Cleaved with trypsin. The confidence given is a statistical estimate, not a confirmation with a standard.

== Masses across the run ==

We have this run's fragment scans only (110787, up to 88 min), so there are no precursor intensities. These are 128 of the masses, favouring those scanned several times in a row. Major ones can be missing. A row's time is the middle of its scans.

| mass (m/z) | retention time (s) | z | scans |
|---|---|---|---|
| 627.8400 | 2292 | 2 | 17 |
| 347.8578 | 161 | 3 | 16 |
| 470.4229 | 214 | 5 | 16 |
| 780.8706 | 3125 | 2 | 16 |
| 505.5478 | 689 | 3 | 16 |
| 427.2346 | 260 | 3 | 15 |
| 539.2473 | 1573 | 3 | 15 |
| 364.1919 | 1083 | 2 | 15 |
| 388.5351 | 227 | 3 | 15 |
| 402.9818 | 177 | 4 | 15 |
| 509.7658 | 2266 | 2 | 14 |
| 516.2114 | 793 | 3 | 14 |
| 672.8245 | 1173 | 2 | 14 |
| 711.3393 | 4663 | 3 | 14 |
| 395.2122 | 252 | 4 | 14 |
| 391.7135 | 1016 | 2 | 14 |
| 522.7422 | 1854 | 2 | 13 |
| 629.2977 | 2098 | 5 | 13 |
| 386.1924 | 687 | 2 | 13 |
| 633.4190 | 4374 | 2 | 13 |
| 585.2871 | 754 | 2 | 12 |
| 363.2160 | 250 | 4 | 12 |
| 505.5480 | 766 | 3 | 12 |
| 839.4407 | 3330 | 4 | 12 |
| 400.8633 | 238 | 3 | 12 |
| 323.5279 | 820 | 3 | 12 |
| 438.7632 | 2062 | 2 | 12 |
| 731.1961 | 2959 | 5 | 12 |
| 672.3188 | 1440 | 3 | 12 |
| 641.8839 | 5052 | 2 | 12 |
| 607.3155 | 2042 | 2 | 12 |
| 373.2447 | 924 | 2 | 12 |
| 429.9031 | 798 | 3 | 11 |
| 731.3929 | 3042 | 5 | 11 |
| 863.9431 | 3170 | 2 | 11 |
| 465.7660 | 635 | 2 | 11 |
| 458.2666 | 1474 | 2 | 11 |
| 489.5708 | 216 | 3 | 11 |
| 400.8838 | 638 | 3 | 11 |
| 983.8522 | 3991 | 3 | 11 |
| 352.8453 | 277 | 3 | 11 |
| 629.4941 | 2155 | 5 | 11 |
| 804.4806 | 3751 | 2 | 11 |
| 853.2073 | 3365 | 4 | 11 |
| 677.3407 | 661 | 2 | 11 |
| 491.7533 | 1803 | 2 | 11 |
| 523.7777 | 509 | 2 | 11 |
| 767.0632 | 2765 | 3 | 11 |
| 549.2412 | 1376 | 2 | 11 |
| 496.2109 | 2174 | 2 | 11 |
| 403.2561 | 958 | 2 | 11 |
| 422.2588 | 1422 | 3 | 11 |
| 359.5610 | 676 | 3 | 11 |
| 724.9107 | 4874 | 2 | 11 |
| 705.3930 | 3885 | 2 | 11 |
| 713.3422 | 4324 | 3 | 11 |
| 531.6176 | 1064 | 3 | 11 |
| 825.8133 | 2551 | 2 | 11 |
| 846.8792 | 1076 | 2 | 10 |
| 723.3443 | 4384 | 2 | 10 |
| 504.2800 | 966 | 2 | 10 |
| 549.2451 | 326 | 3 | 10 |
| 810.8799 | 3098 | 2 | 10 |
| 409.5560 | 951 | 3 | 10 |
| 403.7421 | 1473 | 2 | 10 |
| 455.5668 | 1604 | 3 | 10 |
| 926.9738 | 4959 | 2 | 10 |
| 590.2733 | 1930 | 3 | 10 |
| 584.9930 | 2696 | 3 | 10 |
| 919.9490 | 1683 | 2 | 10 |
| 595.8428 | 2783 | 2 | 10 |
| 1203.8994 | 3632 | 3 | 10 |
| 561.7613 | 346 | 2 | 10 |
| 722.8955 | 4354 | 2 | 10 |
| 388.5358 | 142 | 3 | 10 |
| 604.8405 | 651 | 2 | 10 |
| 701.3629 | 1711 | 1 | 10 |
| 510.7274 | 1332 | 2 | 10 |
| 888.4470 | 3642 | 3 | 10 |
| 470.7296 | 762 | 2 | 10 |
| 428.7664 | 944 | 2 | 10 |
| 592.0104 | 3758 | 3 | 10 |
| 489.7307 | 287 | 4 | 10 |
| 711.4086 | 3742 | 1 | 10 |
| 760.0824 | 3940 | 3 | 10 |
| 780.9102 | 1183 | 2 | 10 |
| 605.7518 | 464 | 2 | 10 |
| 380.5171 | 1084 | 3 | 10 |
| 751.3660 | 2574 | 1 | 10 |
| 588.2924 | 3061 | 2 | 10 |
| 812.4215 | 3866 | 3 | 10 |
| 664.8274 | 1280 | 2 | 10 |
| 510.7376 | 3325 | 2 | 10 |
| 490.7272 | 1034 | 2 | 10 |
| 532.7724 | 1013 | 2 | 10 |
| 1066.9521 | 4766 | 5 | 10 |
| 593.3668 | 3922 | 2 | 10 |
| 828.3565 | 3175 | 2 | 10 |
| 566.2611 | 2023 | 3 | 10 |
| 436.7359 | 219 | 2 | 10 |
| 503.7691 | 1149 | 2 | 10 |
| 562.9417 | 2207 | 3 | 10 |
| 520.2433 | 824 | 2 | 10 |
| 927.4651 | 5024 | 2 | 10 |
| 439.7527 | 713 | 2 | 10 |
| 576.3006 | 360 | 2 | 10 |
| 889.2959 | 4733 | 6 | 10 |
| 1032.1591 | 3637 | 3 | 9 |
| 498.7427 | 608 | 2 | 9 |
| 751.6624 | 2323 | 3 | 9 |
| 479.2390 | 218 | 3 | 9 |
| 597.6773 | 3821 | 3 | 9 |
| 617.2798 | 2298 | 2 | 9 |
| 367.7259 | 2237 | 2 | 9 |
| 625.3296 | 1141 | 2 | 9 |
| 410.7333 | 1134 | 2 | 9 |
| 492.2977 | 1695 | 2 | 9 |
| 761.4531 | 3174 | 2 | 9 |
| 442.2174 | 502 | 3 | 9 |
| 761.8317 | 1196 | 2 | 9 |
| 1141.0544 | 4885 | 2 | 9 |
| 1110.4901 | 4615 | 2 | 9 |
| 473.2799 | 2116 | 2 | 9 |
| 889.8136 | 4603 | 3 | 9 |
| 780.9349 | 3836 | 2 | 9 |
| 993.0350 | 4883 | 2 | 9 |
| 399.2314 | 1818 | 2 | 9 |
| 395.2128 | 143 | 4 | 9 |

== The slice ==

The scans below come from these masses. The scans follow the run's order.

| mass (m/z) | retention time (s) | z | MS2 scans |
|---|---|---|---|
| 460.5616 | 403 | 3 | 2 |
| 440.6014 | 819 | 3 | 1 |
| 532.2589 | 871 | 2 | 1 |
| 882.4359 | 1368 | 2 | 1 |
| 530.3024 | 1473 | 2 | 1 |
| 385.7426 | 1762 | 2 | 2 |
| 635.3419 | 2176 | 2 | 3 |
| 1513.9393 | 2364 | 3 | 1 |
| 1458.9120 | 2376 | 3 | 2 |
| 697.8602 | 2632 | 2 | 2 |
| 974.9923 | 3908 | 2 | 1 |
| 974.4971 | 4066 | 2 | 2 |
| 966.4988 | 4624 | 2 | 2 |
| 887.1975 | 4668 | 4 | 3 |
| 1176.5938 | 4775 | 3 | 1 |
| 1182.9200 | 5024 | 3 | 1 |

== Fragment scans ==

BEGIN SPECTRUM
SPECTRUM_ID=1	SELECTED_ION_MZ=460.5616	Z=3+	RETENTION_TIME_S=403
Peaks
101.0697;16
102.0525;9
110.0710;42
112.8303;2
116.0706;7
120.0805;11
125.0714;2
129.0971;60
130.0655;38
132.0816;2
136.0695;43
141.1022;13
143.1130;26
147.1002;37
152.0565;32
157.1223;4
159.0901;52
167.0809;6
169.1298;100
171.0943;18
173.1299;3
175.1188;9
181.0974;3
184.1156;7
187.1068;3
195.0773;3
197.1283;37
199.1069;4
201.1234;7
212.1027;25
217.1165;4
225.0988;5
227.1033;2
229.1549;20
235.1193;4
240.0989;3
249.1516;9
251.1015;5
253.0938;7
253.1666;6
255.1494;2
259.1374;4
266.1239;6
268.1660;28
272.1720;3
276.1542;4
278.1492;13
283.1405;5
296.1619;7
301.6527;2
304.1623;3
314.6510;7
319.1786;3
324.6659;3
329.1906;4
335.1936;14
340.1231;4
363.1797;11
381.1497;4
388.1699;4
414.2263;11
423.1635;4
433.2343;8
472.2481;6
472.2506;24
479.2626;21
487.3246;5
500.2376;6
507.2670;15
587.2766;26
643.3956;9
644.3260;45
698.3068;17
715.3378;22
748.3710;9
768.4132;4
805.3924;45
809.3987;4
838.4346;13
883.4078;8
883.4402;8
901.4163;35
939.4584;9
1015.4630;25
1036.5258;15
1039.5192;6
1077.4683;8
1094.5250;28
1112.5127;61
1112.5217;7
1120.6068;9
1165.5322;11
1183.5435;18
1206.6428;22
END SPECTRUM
Best hit: PVAPNWQDHSTK (99%)
Identified fragments: 101.0697 Q immonium | 110.0710 H immonium | 116.0706 y2-NH3++ | 159.0901 W immonium | 197.1283 b2 | 268.1660 b3 | 283.1405 int. APN | 335.1936 y3 | 340.1231 int. DHS | 381.1497 int. QDH | 472.2506 y4 | 479.2626 b5 | 587.2766 y5 | 698.3068 y6-NH3 | 715.3378 y6 | 883.4078 y7-H2O | 901.4163 y7 | 1015.4630 y8 | 1112.5127 y9 | 1165.5322 y10-H2O | 1183.5435 y10

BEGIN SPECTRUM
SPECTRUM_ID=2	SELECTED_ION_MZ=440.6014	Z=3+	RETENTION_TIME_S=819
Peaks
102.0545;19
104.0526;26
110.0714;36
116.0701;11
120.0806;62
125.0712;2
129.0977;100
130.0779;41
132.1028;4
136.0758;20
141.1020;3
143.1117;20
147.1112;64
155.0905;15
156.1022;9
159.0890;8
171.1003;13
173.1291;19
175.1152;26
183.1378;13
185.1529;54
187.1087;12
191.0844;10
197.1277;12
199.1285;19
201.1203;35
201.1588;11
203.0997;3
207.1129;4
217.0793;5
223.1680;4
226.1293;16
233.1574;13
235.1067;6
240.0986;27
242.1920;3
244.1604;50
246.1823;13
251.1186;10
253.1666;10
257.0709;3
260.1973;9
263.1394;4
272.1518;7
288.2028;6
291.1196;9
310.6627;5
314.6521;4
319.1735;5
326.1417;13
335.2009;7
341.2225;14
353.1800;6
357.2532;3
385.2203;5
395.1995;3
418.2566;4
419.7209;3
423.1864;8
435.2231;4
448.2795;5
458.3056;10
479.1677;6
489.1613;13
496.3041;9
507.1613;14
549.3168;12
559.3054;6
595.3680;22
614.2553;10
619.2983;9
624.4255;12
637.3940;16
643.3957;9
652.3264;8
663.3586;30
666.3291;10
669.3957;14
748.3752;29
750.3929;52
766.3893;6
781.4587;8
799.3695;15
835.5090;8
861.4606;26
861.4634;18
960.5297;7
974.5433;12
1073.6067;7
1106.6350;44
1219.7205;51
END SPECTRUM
Best hit: VIDRPGPPQLVK at M+1 (98%)
Identified fragments: 147.1112 y1 | 246.1823 y2 | 341.2225 y6++ | 418.2566 y8++ | 496.3041 y9++ | 835.5090 y8 | 960.5297 b9 | 1073.6067 b10 | 1106.6350 y10 | 1219.7205 y11

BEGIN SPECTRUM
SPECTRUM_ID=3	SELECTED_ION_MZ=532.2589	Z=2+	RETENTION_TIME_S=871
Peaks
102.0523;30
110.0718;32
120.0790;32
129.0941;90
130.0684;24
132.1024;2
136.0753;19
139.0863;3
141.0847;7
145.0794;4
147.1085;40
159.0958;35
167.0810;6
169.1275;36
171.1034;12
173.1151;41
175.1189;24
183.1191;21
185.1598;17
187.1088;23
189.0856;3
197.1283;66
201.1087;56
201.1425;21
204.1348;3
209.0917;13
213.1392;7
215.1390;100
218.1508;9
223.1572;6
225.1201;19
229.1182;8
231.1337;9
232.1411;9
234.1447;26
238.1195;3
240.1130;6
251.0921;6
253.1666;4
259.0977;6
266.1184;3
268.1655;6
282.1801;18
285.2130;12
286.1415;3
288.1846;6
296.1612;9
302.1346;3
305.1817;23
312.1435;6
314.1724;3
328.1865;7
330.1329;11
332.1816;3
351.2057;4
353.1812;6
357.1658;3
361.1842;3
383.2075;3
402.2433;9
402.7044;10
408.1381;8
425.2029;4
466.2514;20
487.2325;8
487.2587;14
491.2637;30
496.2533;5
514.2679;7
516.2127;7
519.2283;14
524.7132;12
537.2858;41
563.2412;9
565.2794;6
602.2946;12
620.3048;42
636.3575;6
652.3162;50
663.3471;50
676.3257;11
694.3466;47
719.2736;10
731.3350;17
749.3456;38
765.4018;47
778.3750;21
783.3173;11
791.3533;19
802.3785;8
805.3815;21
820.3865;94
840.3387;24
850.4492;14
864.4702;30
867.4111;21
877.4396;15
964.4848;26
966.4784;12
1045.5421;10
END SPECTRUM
Best hit: EIAEEWASK at M+1 (99%)
Identified fragments: 215.1390 a2 | 225.1201 b2-H2O | 234.1447 y2 | 296.1612 b3-H2O | 305.1817 y3 | 314.1724 b3 | 330.1329 int. AEE | 425.2029 b4-H2O | 491.2637 y4 | 516.2127 int. AEEW | 602.2946 y5-H2O | 620.3048 y5 | 731.3350 y6-H2O | 749.3456 y6 | 802.3785 y7-H2O | 820.3865 y7

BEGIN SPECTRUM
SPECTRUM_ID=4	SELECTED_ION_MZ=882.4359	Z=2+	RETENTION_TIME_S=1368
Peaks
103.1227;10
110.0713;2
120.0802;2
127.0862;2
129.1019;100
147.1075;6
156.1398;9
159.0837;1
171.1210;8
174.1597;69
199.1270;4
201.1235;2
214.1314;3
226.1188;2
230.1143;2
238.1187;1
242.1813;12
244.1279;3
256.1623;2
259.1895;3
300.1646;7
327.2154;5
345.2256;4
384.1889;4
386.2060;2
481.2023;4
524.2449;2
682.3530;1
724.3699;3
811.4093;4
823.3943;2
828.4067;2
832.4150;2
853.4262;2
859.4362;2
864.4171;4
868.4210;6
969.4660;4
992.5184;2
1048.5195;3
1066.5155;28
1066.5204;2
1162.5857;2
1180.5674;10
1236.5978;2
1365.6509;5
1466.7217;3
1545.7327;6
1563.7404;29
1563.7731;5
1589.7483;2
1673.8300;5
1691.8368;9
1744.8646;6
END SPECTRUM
Best hit: TVPTGQNPTGSSLSFDR (99%)
Identified fragments: 120.0802 F immonium | 201.1235 b2 | 384.1889 int. PTGQ | 524.2449 y4 | 724.3699 y6 | 811.4093 y7 | 823.3943 y16-NH3++ | 868.4210 y8 | 969.4660 y9 | 1048.5195 y10-H2O | 1066.5155 y10 | 1180.5674 y11 | 1365.6509 y13 | 1545.7327 y15-H2O | 1563.7404 y15 | 1589.7483 b16

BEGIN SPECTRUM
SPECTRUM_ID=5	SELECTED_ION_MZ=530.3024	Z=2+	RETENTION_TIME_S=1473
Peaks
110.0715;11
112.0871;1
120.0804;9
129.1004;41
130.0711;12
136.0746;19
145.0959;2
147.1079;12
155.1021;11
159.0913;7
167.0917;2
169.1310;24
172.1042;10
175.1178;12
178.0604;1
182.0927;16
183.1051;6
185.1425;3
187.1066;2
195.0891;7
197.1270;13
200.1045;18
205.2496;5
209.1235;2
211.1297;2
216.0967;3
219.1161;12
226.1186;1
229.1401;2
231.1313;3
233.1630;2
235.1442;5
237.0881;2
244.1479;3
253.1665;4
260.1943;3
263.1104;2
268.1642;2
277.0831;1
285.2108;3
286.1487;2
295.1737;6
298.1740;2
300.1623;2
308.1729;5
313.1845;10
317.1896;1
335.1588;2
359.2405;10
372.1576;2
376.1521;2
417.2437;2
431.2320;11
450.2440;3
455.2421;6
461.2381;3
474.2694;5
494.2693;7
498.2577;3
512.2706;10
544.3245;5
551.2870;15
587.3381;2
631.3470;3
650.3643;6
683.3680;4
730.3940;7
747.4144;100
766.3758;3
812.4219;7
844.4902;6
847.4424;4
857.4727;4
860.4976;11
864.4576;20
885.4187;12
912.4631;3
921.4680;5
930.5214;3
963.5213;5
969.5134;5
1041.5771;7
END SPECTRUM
Best hit: QAIPVTFQR (99%)
Identified fragments: 112.0871 R-NH3 immonium | 120.0804 F immonium | 175.1178 y1 | 182.0927 b2-H2O | 200.1045 b2 | 286.1487 y2-NH3 | 295.1737 b3-H2O | 298.1740 int. PVT | 313.1845 b3 | 450.2440 y3 | 551.2870 y4 | 650.3643 y5 | 730.3940 y6-NH3 | 747.4144 y6 | 860.4976 y7

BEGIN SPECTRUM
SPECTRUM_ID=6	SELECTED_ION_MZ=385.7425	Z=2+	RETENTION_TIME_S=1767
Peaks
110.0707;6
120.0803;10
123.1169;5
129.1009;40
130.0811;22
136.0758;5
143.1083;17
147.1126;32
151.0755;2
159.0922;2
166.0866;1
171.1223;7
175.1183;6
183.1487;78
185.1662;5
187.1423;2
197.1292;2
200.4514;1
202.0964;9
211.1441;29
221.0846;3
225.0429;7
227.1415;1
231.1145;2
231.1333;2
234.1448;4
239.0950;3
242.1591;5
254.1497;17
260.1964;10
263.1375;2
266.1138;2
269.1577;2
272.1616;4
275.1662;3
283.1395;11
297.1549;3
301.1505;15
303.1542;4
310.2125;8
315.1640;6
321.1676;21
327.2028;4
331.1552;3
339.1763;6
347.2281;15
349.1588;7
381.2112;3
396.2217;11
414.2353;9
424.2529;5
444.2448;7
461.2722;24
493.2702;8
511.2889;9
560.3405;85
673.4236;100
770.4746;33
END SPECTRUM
Best hit: PLVNSLK (99%)
Identified fragments: 129.1009 y1-H2O | 147.1126 y1 | 183.1487 a2 | 211.1441 b2 | 260.1964 y2 | 272.1616 y5-NH3++ | 283.1395 int. VNS-H2O | 297.1549 int. NSL-H2O | 301.1505 int. VNS | 310.2125 b3 | 315.1640 int. NSL | 327.2028 int. LVN | 347.2281 y3 | 414.2353 int. LVNS | 424.2529 b4 | 444.2448 y4-NH3 | 461.2722 y4 | 511.2889 b5 | 560.3405 y5 | 673.4236 y6 | 770.4746 precursor

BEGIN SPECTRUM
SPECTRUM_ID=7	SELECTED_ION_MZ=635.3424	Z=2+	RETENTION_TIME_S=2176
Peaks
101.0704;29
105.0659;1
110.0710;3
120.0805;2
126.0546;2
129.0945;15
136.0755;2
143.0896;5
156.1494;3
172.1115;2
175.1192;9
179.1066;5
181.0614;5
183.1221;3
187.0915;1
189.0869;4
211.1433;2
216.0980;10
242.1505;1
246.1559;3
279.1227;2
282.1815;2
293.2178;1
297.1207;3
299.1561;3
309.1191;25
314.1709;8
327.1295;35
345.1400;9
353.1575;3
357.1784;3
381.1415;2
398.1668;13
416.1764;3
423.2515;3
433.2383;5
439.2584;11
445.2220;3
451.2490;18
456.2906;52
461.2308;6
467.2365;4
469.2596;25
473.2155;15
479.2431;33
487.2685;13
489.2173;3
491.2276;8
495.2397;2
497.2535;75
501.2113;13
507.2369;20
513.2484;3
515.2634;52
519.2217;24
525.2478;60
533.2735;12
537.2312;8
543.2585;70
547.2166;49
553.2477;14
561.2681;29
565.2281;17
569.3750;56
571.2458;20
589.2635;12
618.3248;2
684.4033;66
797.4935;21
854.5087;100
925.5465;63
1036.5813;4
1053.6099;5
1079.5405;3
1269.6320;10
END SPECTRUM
Best hit: ESQAGIDIPLAR (99%)
Identified fragments: 101.0704 Q immonium | 175.1192 y1 | 189.0869 a2 | 242.1505 int. AGI | 246.1559 y2 | 282.1815 int. PLA | 327.1295 b3-H2O | 345.1400 b3 | 357.1784 int. AGID | 398.1668 b4-H2O | 416.1764 b4 | 439.2584 int. IDIP | 456.2906 y4 | 569.3750 y5 | 684.4033 y6 | 797.4935 y7 | 854.5087 y8 | 925.5465 y9 | 1036.5813 y10-NH3 | 1053.6099 y10

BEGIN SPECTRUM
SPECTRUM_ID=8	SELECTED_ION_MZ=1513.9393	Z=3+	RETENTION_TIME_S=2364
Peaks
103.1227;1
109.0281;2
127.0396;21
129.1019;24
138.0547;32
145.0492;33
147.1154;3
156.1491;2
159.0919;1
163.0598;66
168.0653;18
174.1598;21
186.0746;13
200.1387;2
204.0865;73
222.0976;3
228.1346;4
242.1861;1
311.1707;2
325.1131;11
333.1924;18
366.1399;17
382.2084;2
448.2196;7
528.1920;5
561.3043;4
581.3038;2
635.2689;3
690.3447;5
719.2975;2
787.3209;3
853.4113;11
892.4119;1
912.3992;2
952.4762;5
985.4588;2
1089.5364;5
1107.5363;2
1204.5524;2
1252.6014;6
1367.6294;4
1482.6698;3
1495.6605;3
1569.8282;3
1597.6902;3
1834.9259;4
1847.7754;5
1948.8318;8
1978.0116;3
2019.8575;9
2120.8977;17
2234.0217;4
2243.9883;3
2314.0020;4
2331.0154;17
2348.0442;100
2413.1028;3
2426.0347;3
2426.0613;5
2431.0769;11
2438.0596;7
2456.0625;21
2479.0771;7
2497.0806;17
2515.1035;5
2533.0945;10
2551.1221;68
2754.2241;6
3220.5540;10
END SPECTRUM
Best hit: N(+2190.79)LTATSYDDDYHVYEIDWK at M+1 (90%)
Identified fragments: 129.1019 y1-H2O | 138.0547 oxonium HexNAc fragment | 147.1154 y1 | 159.0919 W immonium | 168.0653 oxonium HexNAc-2H2O | 186.0746 oxonium HexNAc-H2O | 200.1387 a2 | 204.0865 oxonium HexNAc | 228.1346 b2 | 311.1707 b3-H2O | 333.1924 y2 | 366.1399 oxonium HexHexNAc | 382.2084 b4-H2O | 448.2196 y3 | 528.1920 oxonium Hex2HexNAc | 561.3043 y4 | 690.3447 y5 | 853.4113 y6 | 952.4762 y7 | 1089.5364 y8 | 1252.6014 y9 | 1367.6294 y10 | 1482.6698 y11 | 1495.6605 b13 | 1597.6902 y12 | 1847.7754 y14 | 1948.8318 y15 | 2019.8575 y16 | 2120.8977 y17 | 2234.0217 y18 | 2348.0442 Y0 | 2551.1221 Y1 | 2754.2241 Y2

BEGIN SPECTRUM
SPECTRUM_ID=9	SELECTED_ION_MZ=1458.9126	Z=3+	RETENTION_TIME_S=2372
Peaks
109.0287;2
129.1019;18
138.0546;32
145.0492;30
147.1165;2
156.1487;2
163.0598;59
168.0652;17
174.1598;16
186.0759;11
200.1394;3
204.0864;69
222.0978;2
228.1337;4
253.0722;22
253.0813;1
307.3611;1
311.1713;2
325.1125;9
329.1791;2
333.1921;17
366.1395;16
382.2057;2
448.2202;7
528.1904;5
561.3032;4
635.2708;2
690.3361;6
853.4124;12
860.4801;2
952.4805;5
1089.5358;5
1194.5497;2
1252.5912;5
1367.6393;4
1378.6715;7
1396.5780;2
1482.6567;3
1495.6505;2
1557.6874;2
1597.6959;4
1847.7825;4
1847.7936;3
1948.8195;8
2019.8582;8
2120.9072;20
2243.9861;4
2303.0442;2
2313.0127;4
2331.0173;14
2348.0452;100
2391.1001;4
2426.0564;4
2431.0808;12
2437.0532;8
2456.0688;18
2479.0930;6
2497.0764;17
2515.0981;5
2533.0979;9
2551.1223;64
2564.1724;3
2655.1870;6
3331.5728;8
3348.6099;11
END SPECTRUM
Best hit: N(+2026.69)LTATSYDDDYHVYEIDWK (90%)
Identified fragments: 129.1019 y1-H2O | 138.0546 oxonium HexNAc fragment | 168.0652 oxonium HexNAc-2H2O | 186.0759 oxonium HexNAc-H2O | 200.1394 a2 | 204.0864 oxonium HexNAc | 228.1337 b2 | 311.1713 b3-H2O | 329.1791 b3 | 333.1921 y2 | 366.1395 oxonium HexHexNAc | 382.2057 b4-H2O | 448.2202 y3 | 528.1904 oxonium Hex2HexNAc | 561.3032 y4 | 690.3361 y5 | 853.4124 y6 | 952.4805 y7 | 1089.5358 y8 | 1252.5912 y9 | 1367.6393 y10 | 1396.5780 b12 | 1482.6567 y11 | 1495.6505 b13 | 1597.6959 y12 | 1847.7825 y14 | 1948.8195 y15 | 2019.8582 y16 | 2120.9072 y17 | 2348.0452 Y0 | 2551.1223 Y1

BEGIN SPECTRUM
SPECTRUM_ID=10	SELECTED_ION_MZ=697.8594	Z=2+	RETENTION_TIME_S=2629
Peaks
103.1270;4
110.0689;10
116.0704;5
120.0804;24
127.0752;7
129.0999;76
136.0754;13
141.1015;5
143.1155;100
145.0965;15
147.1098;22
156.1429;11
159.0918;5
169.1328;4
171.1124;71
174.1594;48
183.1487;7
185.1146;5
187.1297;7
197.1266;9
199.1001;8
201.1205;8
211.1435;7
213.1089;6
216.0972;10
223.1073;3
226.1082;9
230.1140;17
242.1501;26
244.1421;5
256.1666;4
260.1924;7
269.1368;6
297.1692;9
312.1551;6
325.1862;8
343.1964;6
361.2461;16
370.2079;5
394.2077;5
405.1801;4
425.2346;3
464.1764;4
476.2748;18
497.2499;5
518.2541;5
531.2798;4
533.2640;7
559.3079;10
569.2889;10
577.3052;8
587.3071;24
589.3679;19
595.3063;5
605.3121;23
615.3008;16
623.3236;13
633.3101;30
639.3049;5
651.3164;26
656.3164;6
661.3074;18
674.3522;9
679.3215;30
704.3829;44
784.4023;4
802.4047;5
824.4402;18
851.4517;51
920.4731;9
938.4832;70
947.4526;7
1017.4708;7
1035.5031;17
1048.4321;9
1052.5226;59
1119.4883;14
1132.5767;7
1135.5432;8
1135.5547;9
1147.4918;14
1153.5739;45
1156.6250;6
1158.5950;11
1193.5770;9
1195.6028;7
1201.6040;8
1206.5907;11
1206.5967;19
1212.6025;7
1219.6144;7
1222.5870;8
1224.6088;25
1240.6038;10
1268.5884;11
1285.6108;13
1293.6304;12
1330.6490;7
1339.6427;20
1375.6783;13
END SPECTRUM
Best hit: GLATNSFDLDTLK (99%)
Identified fragments: 120.0804 F immonium | 143.1155 a2 | 171.1124 b2 | 216.0972 int. TN | 242.1501 b3 | 260.1924 y2 | 325.1862 b4-H2O | 343.1964 b4 | 361.2461 y3 | 464.1764 int. NSFD | 476.2748 y4 | 518.2541 y9-NH3++ | 704.3829 y6 | 851.4517 y7 | 920.4731 y8-H2O | 938.4832 y8 | 1035.5031 y9-NH3 | 1052.5226 y9 | 1135.5432 b11 | 1135.5547 y10-H2O | 1153.5739 y10 | 1206.5967 y11-H2O | 1224.6088 y11

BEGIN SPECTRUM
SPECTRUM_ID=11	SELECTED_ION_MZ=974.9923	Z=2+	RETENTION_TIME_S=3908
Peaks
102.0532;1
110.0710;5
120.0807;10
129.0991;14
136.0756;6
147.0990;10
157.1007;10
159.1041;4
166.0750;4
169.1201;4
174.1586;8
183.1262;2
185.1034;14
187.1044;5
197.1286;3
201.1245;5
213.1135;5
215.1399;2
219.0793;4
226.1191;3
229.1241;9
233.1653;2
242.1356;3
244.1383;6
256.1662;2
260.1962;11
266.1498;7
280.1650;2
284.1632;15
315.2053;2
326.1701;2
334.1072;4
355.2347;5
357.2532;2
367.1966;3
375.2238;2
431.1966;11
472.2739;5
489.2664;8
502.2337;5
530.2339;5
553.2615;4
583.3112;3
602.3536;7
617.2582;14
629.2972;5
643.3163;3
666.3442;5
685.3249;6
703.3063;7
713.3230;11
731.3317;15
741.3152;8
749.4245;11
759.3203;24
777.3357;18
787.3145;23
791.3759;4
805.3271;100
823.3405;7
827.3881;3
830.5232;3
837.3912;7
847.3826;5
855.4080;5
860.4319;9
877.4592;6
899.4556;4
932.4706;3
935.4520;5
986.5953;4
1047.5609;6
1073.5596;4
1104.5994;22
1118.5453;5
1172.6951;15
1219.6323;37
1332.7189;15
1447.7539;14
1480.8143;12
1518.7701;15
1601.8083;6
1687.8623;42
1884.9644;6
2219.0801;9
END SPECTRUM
Best hit: SPVM(+15.99)ADLN(+0.98)GGLQFLNDLK (99%)
Identified fragments: 120.0807 F immonium | 256.1662 a3 | 260.1962 y2 | 266.1498 b3-H2O | 284.1632 b3 | 334.1072 int. M(+15.99)AD | 367.1966 b4-CH4SO | 375.2238 y3 | 431.1966 b4 | 489.2664 y4 | 502.2337 b5 | 553.2615 b6-CH4SO | 602.3536 y5 | 617.2582 b6 | 643.3163 int. PVM(+15.99)ADL | 666.3442 b7-CH4SO | 749.4245 y6 | 1104.5994 y10 | 1219.6323 y11 | 1332.7189 y12 | 1447.7539 y13 | 1518.7701 y14 | 1601.8083 y15-CH4SO

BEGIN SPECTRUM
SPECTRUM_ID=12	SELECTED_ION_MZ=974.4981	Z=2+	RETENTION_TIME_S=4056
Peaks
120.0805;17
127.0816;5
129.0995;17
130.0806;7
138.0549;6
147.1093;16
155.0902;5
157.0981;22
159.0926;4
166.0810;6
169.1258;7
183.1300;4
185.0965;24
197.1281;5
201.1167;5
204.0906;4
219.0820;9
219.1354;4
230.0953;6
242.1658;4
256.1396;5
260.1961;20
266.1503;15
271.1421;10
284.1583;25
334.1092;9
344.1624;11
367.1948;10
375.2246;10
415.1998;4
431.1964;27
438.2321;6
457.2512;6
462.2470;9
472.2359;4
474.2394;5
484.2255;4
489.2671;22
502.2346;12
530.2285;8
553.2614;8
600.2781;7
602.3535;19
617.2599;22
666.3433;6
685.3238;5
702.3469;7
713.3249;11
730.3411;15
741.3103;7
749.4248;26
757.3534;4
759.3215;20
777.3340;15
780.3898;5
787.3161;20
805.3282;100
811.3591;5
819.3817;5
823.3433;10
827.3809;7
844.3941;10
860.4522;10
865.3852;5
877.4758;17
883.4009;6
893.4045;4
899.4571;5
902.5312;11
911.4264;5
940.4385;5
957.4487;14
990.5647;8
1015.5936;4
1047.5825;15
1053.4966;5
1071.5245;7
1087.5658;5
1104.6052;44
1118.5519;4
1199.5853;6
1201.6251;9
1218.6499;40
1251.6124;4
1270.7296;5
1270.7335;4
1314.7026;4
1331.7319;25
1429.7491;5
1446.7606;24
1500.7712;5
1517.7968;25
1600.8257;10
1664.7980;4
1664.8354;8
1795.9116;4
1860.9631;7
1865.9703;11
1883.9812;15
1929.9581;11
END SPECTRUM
Relative to scan 11, the neutral mass is about 0.99 Da lighter. Recurring here: scan 11's b5, b6, y2, y3, y4, y5, y6 and y10. Shifted by that mass: that scan's y11 to 1218.6499, y12 to 1331.7319, y13 to 1446.7606, y14 to 1517.7968.
Best hit: SPVM(+15.99)ADLNGGLQFLNDLK (99%)
Identified fragments: 120.0805 F immonium | 157.0981 a2 | 197.1281 int. PV | 219.0820 int. M(+15.99)A | 260.1961 y2 | 266.1503 b3-H2O | 284.1583 b3 | 334.1092 int. M(+15.99)AD | 344.1624 int. PVM(+15.99) | 375.2246 y3 | 415.1998 int. PVM(+15.99)A | 431.1964 b4 | 438.2321 b5-CH4SO | 472.2359 y4-NH3 | 474.2394 a5 | 484.2255 b5-H2O | 489.2671 y4 | 502.2346 b5 | 530.2285 int. PVM(+15.99)AD | 553.2614 b6-CH4SO | 602.3535 y5 | 617.2599 b6 | 666.3433 b7-CH4SO | 702.3469 a7 | 730.3411 b7 | 749.4248 y6 | 780.3898 b8-CH4SO | 844.3941 b8 | 860.4522 y7-NH3 | 877.4758 y7 | 883.4009 b9-H2O | 990.5647 y8 | 1047.5825 y9 | 1053.4966 b11-H2O | 1071.5245 b11 | 1087.5658 y10-NH3 | 1104.6052 y10 | 1199.5853 b12 | 1201.6251 y11-NH3 | 1218.6499 y11 | 1314.7026 y12-NH3 | 1331.7319 y12 | 1429.7491 y13-NH3 | 1446.7606 y13 | 1500.7712 y14-NH3 | 1517.7968 y14 | 1600.8257 y15-CH4SO | 1664.8354 y15 | 1860.9631 y17

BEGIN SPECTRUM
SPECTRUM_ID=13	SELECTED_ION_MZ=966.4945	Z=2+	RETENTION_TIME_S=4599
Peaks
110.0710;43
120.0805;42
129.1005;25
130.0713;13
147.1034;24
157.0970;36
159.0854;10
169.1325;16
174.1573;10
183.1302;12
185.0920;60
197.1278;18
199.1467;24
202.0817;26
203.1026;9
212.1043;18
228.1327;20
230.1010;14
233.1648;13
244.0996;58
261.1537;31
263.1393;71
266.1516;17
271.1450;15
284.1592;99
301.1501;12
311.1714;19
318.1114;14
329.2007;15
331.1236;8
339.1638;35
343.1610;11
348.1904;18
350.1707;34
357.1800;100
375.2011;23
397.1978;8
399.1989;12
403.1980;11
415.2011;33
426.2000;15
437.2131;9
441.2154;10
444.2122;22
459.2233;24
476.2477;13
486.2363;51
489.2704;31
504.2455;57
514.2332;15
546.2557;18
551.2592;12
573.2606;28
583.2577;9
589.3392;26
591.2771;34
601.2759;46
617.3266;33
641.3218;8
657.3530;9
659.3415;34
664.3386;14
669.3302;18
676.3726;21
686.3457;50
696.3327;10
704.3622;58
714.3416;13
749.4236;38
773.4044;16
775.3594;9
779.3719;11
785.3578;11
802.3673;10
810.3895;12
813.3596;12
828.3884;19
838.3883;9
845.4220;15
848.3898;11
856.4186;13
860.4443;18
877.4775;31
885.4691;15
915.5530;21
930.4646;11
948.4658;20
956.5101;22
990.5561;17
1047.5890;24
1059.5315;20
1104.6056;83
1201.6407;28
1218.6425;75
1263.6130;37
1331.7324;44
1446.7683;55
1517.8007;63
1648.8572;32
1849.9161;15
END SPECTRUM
Against scan 12, the neutral mass is about 16.01 Da lighter. Shared peaks include scan 12's y7, y8, y9, y10, y11, y12, y13 and y14. Shifted by that mass: that scan's b5 to 486.2363, b7 to 714.3416, b8 to 828.3884, y15 to 1648.8572.
Best hit: SPVMADLNGGLQFLNDLK (99%)
Identified fragments: 120.0805 F immonium | 157.0970 a2 | 185.0920 b2 | 228.1327 int. GGL | 266.1516 b3-H2O | 284.1592 b3 | 318.1114 int. MAD | 343.1610 int. DLN | 375.2011 int. FLN | 397.1978 b4-H2O | 415.2011 b4 | 486.2363 b5 | 489.2704 y4 | 514.2332 int. PVMAD | 583.2577 b6-H2O | 601.2759 b6 | 657.3530 y12-H2O++ | 696.3327 b7-H2O | 714.3416 b7 | 749.4236 y6 | 810.3895 b8-H2O | 828.3884 b8 | 860.4443 y7-NH3 | 877.4775 y7 | 990.5561 y8 | 1047.5890 y9 | 1104.6056 y10 | 1201.6407 y11-NH3 | 1218.6425 y11 | 1331.7324 y12 | 1446.7683 y13 | 1517.8007 y14 | 1648.8572 y15

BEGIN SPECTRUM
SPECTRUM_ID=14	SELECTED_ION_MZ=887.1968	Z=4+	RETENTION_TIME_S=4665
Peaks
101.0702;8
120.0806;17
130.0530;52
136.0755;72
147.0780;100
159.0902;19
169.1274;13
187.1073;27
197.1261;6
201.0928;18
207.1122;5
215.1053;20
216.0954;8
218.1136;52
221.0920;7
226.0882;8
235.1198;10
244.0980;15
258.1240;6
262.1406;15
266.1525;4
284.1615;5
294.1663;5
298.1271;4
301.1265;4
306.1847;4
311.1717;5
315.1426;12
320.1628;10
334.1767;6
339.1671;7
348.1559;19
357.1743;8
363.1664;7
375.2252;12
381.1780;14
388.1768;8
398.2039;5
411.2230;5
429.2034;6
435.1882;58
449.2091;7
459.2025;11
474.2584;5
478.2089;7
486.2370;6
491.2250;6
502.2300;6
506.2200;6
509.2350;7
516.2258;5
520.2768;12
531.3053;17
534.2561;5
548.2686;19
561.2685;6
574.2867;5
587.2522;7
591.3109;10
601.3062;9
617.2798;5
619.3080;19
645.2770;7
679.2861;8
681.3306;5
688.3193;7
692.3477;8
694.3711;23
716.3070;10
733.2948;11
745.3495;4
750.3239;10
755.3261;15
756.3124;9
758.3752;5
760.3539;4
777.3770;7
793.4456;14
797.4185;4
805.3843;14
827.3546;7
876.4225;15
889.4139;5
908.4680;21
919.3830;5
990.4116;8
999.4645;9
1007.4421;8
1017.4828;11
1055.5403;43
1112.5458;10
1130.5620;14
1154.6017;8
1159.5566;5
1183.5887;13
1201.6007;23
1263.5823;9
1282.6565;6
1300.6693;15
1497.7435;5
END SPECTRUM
Best hit: ENLFFTHQLAVTNPVSNYTTNVFDVYGVIDK (99%)
Identified fragments: 101.0702 Q immonium | 120.0806 F immonium | 136.0755 Y immonium | 216.0954 a2 | 262.1406 y2 | 284.1615 int. PVS | 311.1717 int. NPV | 320.1628 int. VYG | 339.1671 b3-H2O | 357.1743 b3 | 375.2252 y3 | 398.2039 int. NPVS | 435.1882 int. DVYG | 486.2370 b4-H2O | 509.2350 b8++ | 531.3053 y5 | 561.2685 int. PVSNY | 601.3062 b10++ | 692.3477 b12-H2O++ | 694.3711 y6 | 758.3752 b13++ | 793.4456 y7 | 889.4139 b7 | 908.4680 y8 | 999.4645 b8-H2O | 1017.4828 b8 | 1055.5403 y9 | 1112.5458 b9-H2O | 1130.5620 b9 | 1154.6017 y10 | 1183.5887 b10-H2O | 1201.6007 b10 | 1282.6565 b11-H2O | 1300.6693 b11 | 1497.7435 b13-H2O

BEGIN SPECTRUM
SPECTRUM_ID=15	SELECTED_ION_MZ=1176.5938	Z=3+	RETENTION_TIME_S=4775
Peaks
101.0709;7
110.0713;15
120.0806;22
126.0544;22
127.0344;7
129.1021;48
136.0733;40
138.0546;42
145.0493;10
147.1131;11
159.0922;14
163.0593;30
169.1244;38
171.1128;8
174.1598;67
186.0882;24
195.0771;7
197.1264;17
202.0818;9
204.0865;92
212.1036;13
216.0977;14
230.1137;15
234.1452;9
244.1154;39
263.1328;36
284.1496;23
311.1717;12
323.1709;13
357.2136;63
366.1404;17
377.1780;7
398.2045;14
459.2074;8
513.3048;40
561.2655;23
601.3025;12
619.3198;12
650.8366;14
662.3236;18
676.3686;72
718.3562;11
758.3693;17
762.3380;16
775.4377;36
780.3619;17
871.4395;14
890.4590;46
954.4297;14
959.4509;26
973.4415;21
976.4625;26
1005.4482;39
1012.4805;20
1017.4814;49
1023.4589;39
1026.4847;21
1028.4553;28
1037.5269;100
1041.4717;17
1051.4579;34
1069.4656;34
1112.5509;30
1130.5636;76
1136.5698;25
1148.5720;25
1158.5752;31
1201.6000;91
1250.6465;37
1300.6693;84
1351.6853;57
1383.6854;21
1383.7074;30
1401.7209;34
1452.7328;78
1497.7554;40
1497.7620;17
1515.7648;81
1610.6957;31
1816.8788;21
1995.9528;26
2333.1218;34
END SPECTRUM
Against scan 14, this peptide measures about 18.00 Da lighter. The peaks in common include scan 14's b8, b9, b10, b10++ and b11. Moved by the same mass: scan 14's y5 to 513.3048, y6 to 676.3686, y7 to 775.4377, y8 to 890.4590, y9 to 1037.5269.
Best hit: ENLFFTHQLAVTNPVSNYTTNVFDVYGVID(-18.01)K (85%)
Identified fragments: 101.0709 Q immonium | 110.0713 H immonium | 120.0806 F immonium | 129.1021 y1-H2O | 136.0733 Y immonium | 147.1131 y1 | 171.1128 int. AV | 202.0818 int. SN | 212.1036 int. NP | 216.0977 a2 | 311.1717 int. NPV | 357.2136 y3 | 398.2045 int. NPVS | 513.3048 y5 | 561.2655 int. PVSNY | 601.3025 b10++ | 650.8366 b11++ | 676.3686 y6 | 718.3562 y13-NH3++ | 775.4377 y7 | 890.4590 y8 | 1017.4814 b8 | 1037.5269 y9 | 1112.5509 b9-H2O | 1130.5636 b9 | 1201.6000 b10 | 1250.6465 y11 | 1300.6693 b11 | 1351.6853 y12 | 1383.7074 b12-H2O | 1401.7209 b12 | 1452.7328 y13 | 1497.7554 b13-H2O | 1515.7648 b13 | 1816.8788 y16 | 1995.9528 y18-NH3

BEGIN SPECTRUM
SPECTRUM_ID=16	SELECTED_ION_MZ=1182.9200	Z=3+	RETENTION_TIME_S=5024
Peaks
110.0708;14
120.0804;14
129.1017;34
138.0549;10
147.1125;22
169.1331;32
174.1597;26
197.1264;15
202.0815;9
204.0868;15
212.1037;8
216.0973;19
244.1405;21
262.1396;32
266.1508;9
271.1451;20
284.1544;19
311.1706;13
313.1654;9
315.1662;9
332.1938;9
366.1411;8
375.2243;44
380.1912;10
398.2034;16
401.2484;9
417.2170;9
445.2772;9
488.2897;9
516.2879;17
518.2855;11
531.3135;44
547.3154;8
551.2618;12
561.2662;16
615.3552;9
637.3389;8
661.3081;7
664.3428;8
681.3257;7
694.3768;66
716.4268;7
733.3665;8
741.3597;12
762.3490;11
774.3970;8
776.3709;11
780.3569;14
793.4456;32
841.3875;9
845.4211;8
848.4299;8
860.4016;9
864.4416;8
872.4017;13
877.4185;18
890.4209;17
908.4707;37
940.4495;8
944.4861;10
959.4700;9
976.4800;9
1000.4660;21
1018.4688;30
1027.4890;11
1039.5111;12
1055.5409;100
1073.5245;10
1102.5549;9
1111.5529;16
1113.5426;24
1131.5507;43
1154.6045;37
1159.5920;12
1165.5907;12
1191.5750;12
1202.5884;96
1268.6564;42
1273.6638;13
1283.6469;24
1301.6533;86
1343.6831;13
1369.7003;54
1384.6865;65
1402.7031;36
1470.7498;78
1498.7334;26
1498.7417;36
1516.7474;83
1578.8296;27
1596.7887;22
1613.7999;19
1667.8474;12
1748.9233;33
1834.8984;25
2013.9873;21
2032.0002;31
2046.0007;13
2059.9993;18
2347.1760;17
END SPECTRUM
Relative to scan 14, this peptide measures about 0.98 Da heavier. Recurring here: scan 14's y2, y3, y5, y6, y7, y8, y9 and y10. Shifted by that mass: that scan's b8 to 1018.4688, b9 to 1131.5507, b10 to 1202.5884, b11 to 1301.6533.
Best hit: EN(+0.98)LFFTHQLAVTNPVSNYTTNVFDVYGVIDK (95%)
Identified fragments: 110.0708 H immonium | 120.0804 F immonium | 129.1017 y1-H2O | 147.1125 y1 | 202.0815 int. SN | 212.1037 int. NP | 216.0973 int. TN | 262.1396 y2 | 311.1706 int. NPV | 315.1662 int. VTN | 375.2243 y3 | 398.2034 int. NPVS | 531.3135 y5 | 561.2662 int. PVSNY | 694.3768 y6 | 793.4456 y7 | 848.4299 b15-NH3++ | 872.4017 b7-H2O | 908.4707 y8 | 1018.4688 b8 | 1055.5409 y9 | 1113.5426 b9-H2O | 1131.5507 b9 | 1154.6045 y10 | 1202.5884 b10 | 1268.6564 y11 | 1273.6638 a11 | 1283.6469 b11-H2O | 1301.6533 b11 | 1369.7003 y12 | 1384.6865 b12-H2O | 1402.7031 b12 | 1470.7498 y13 | 1498.7334 b13-H2O | 1516.7474 b13 | 1613.7999 b14 | 1834.8984 y16 | 2013.9873 y18-NH3 | 2059.9993 b18-NH3

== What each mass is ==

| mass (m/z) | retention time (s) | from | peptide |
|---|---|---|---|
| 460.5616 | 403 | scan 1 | PVAPNWQDHSTK |
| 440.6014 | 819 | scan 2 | VIDRPGPPQLVK at M+1 |
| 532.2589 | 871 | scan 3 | EIAEEWASK at M+1 |
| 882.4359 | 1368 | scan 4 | TVPTGQNPTGSSLSFDR |
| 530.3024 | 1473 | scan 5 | QAIPVTFQR |
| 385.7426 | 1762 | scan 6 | PLVNSLK |
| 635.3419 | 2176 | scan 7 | ESQAGIDIPLAR |
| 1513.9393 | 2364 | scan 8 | N(+2190.79)LTATSYDDDYHVYEIDWK at M+1 |
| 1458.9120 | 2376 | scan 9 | N(+2026.69)LTATSYDDDYHVYEIDWK |
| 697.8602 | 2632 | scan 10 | GLATNSFDLDTLK |
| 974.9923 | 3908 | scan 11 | SPVM(+15.99)ADLN(+0.98)GGLQFLNDLK |
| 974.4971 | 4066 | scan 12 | SPVM(+15.99)ADLNGGLQFLNDLK |
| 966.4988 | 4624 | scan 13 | SPVMADLNGGLQFLNDLK |
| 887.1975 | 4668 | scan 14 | ENLFFTHQLAVTNPVSNYTTNVFDVYGVIDK |
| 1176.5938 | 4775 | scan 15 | ENLFFTHQLAVTNPVSNYTTNVFDVYGVID(-18.01)K |
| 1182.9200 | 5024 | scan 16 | EN(+0.98)LFFTHQLAVTNPVSNYTTNVFDVYGVIDK |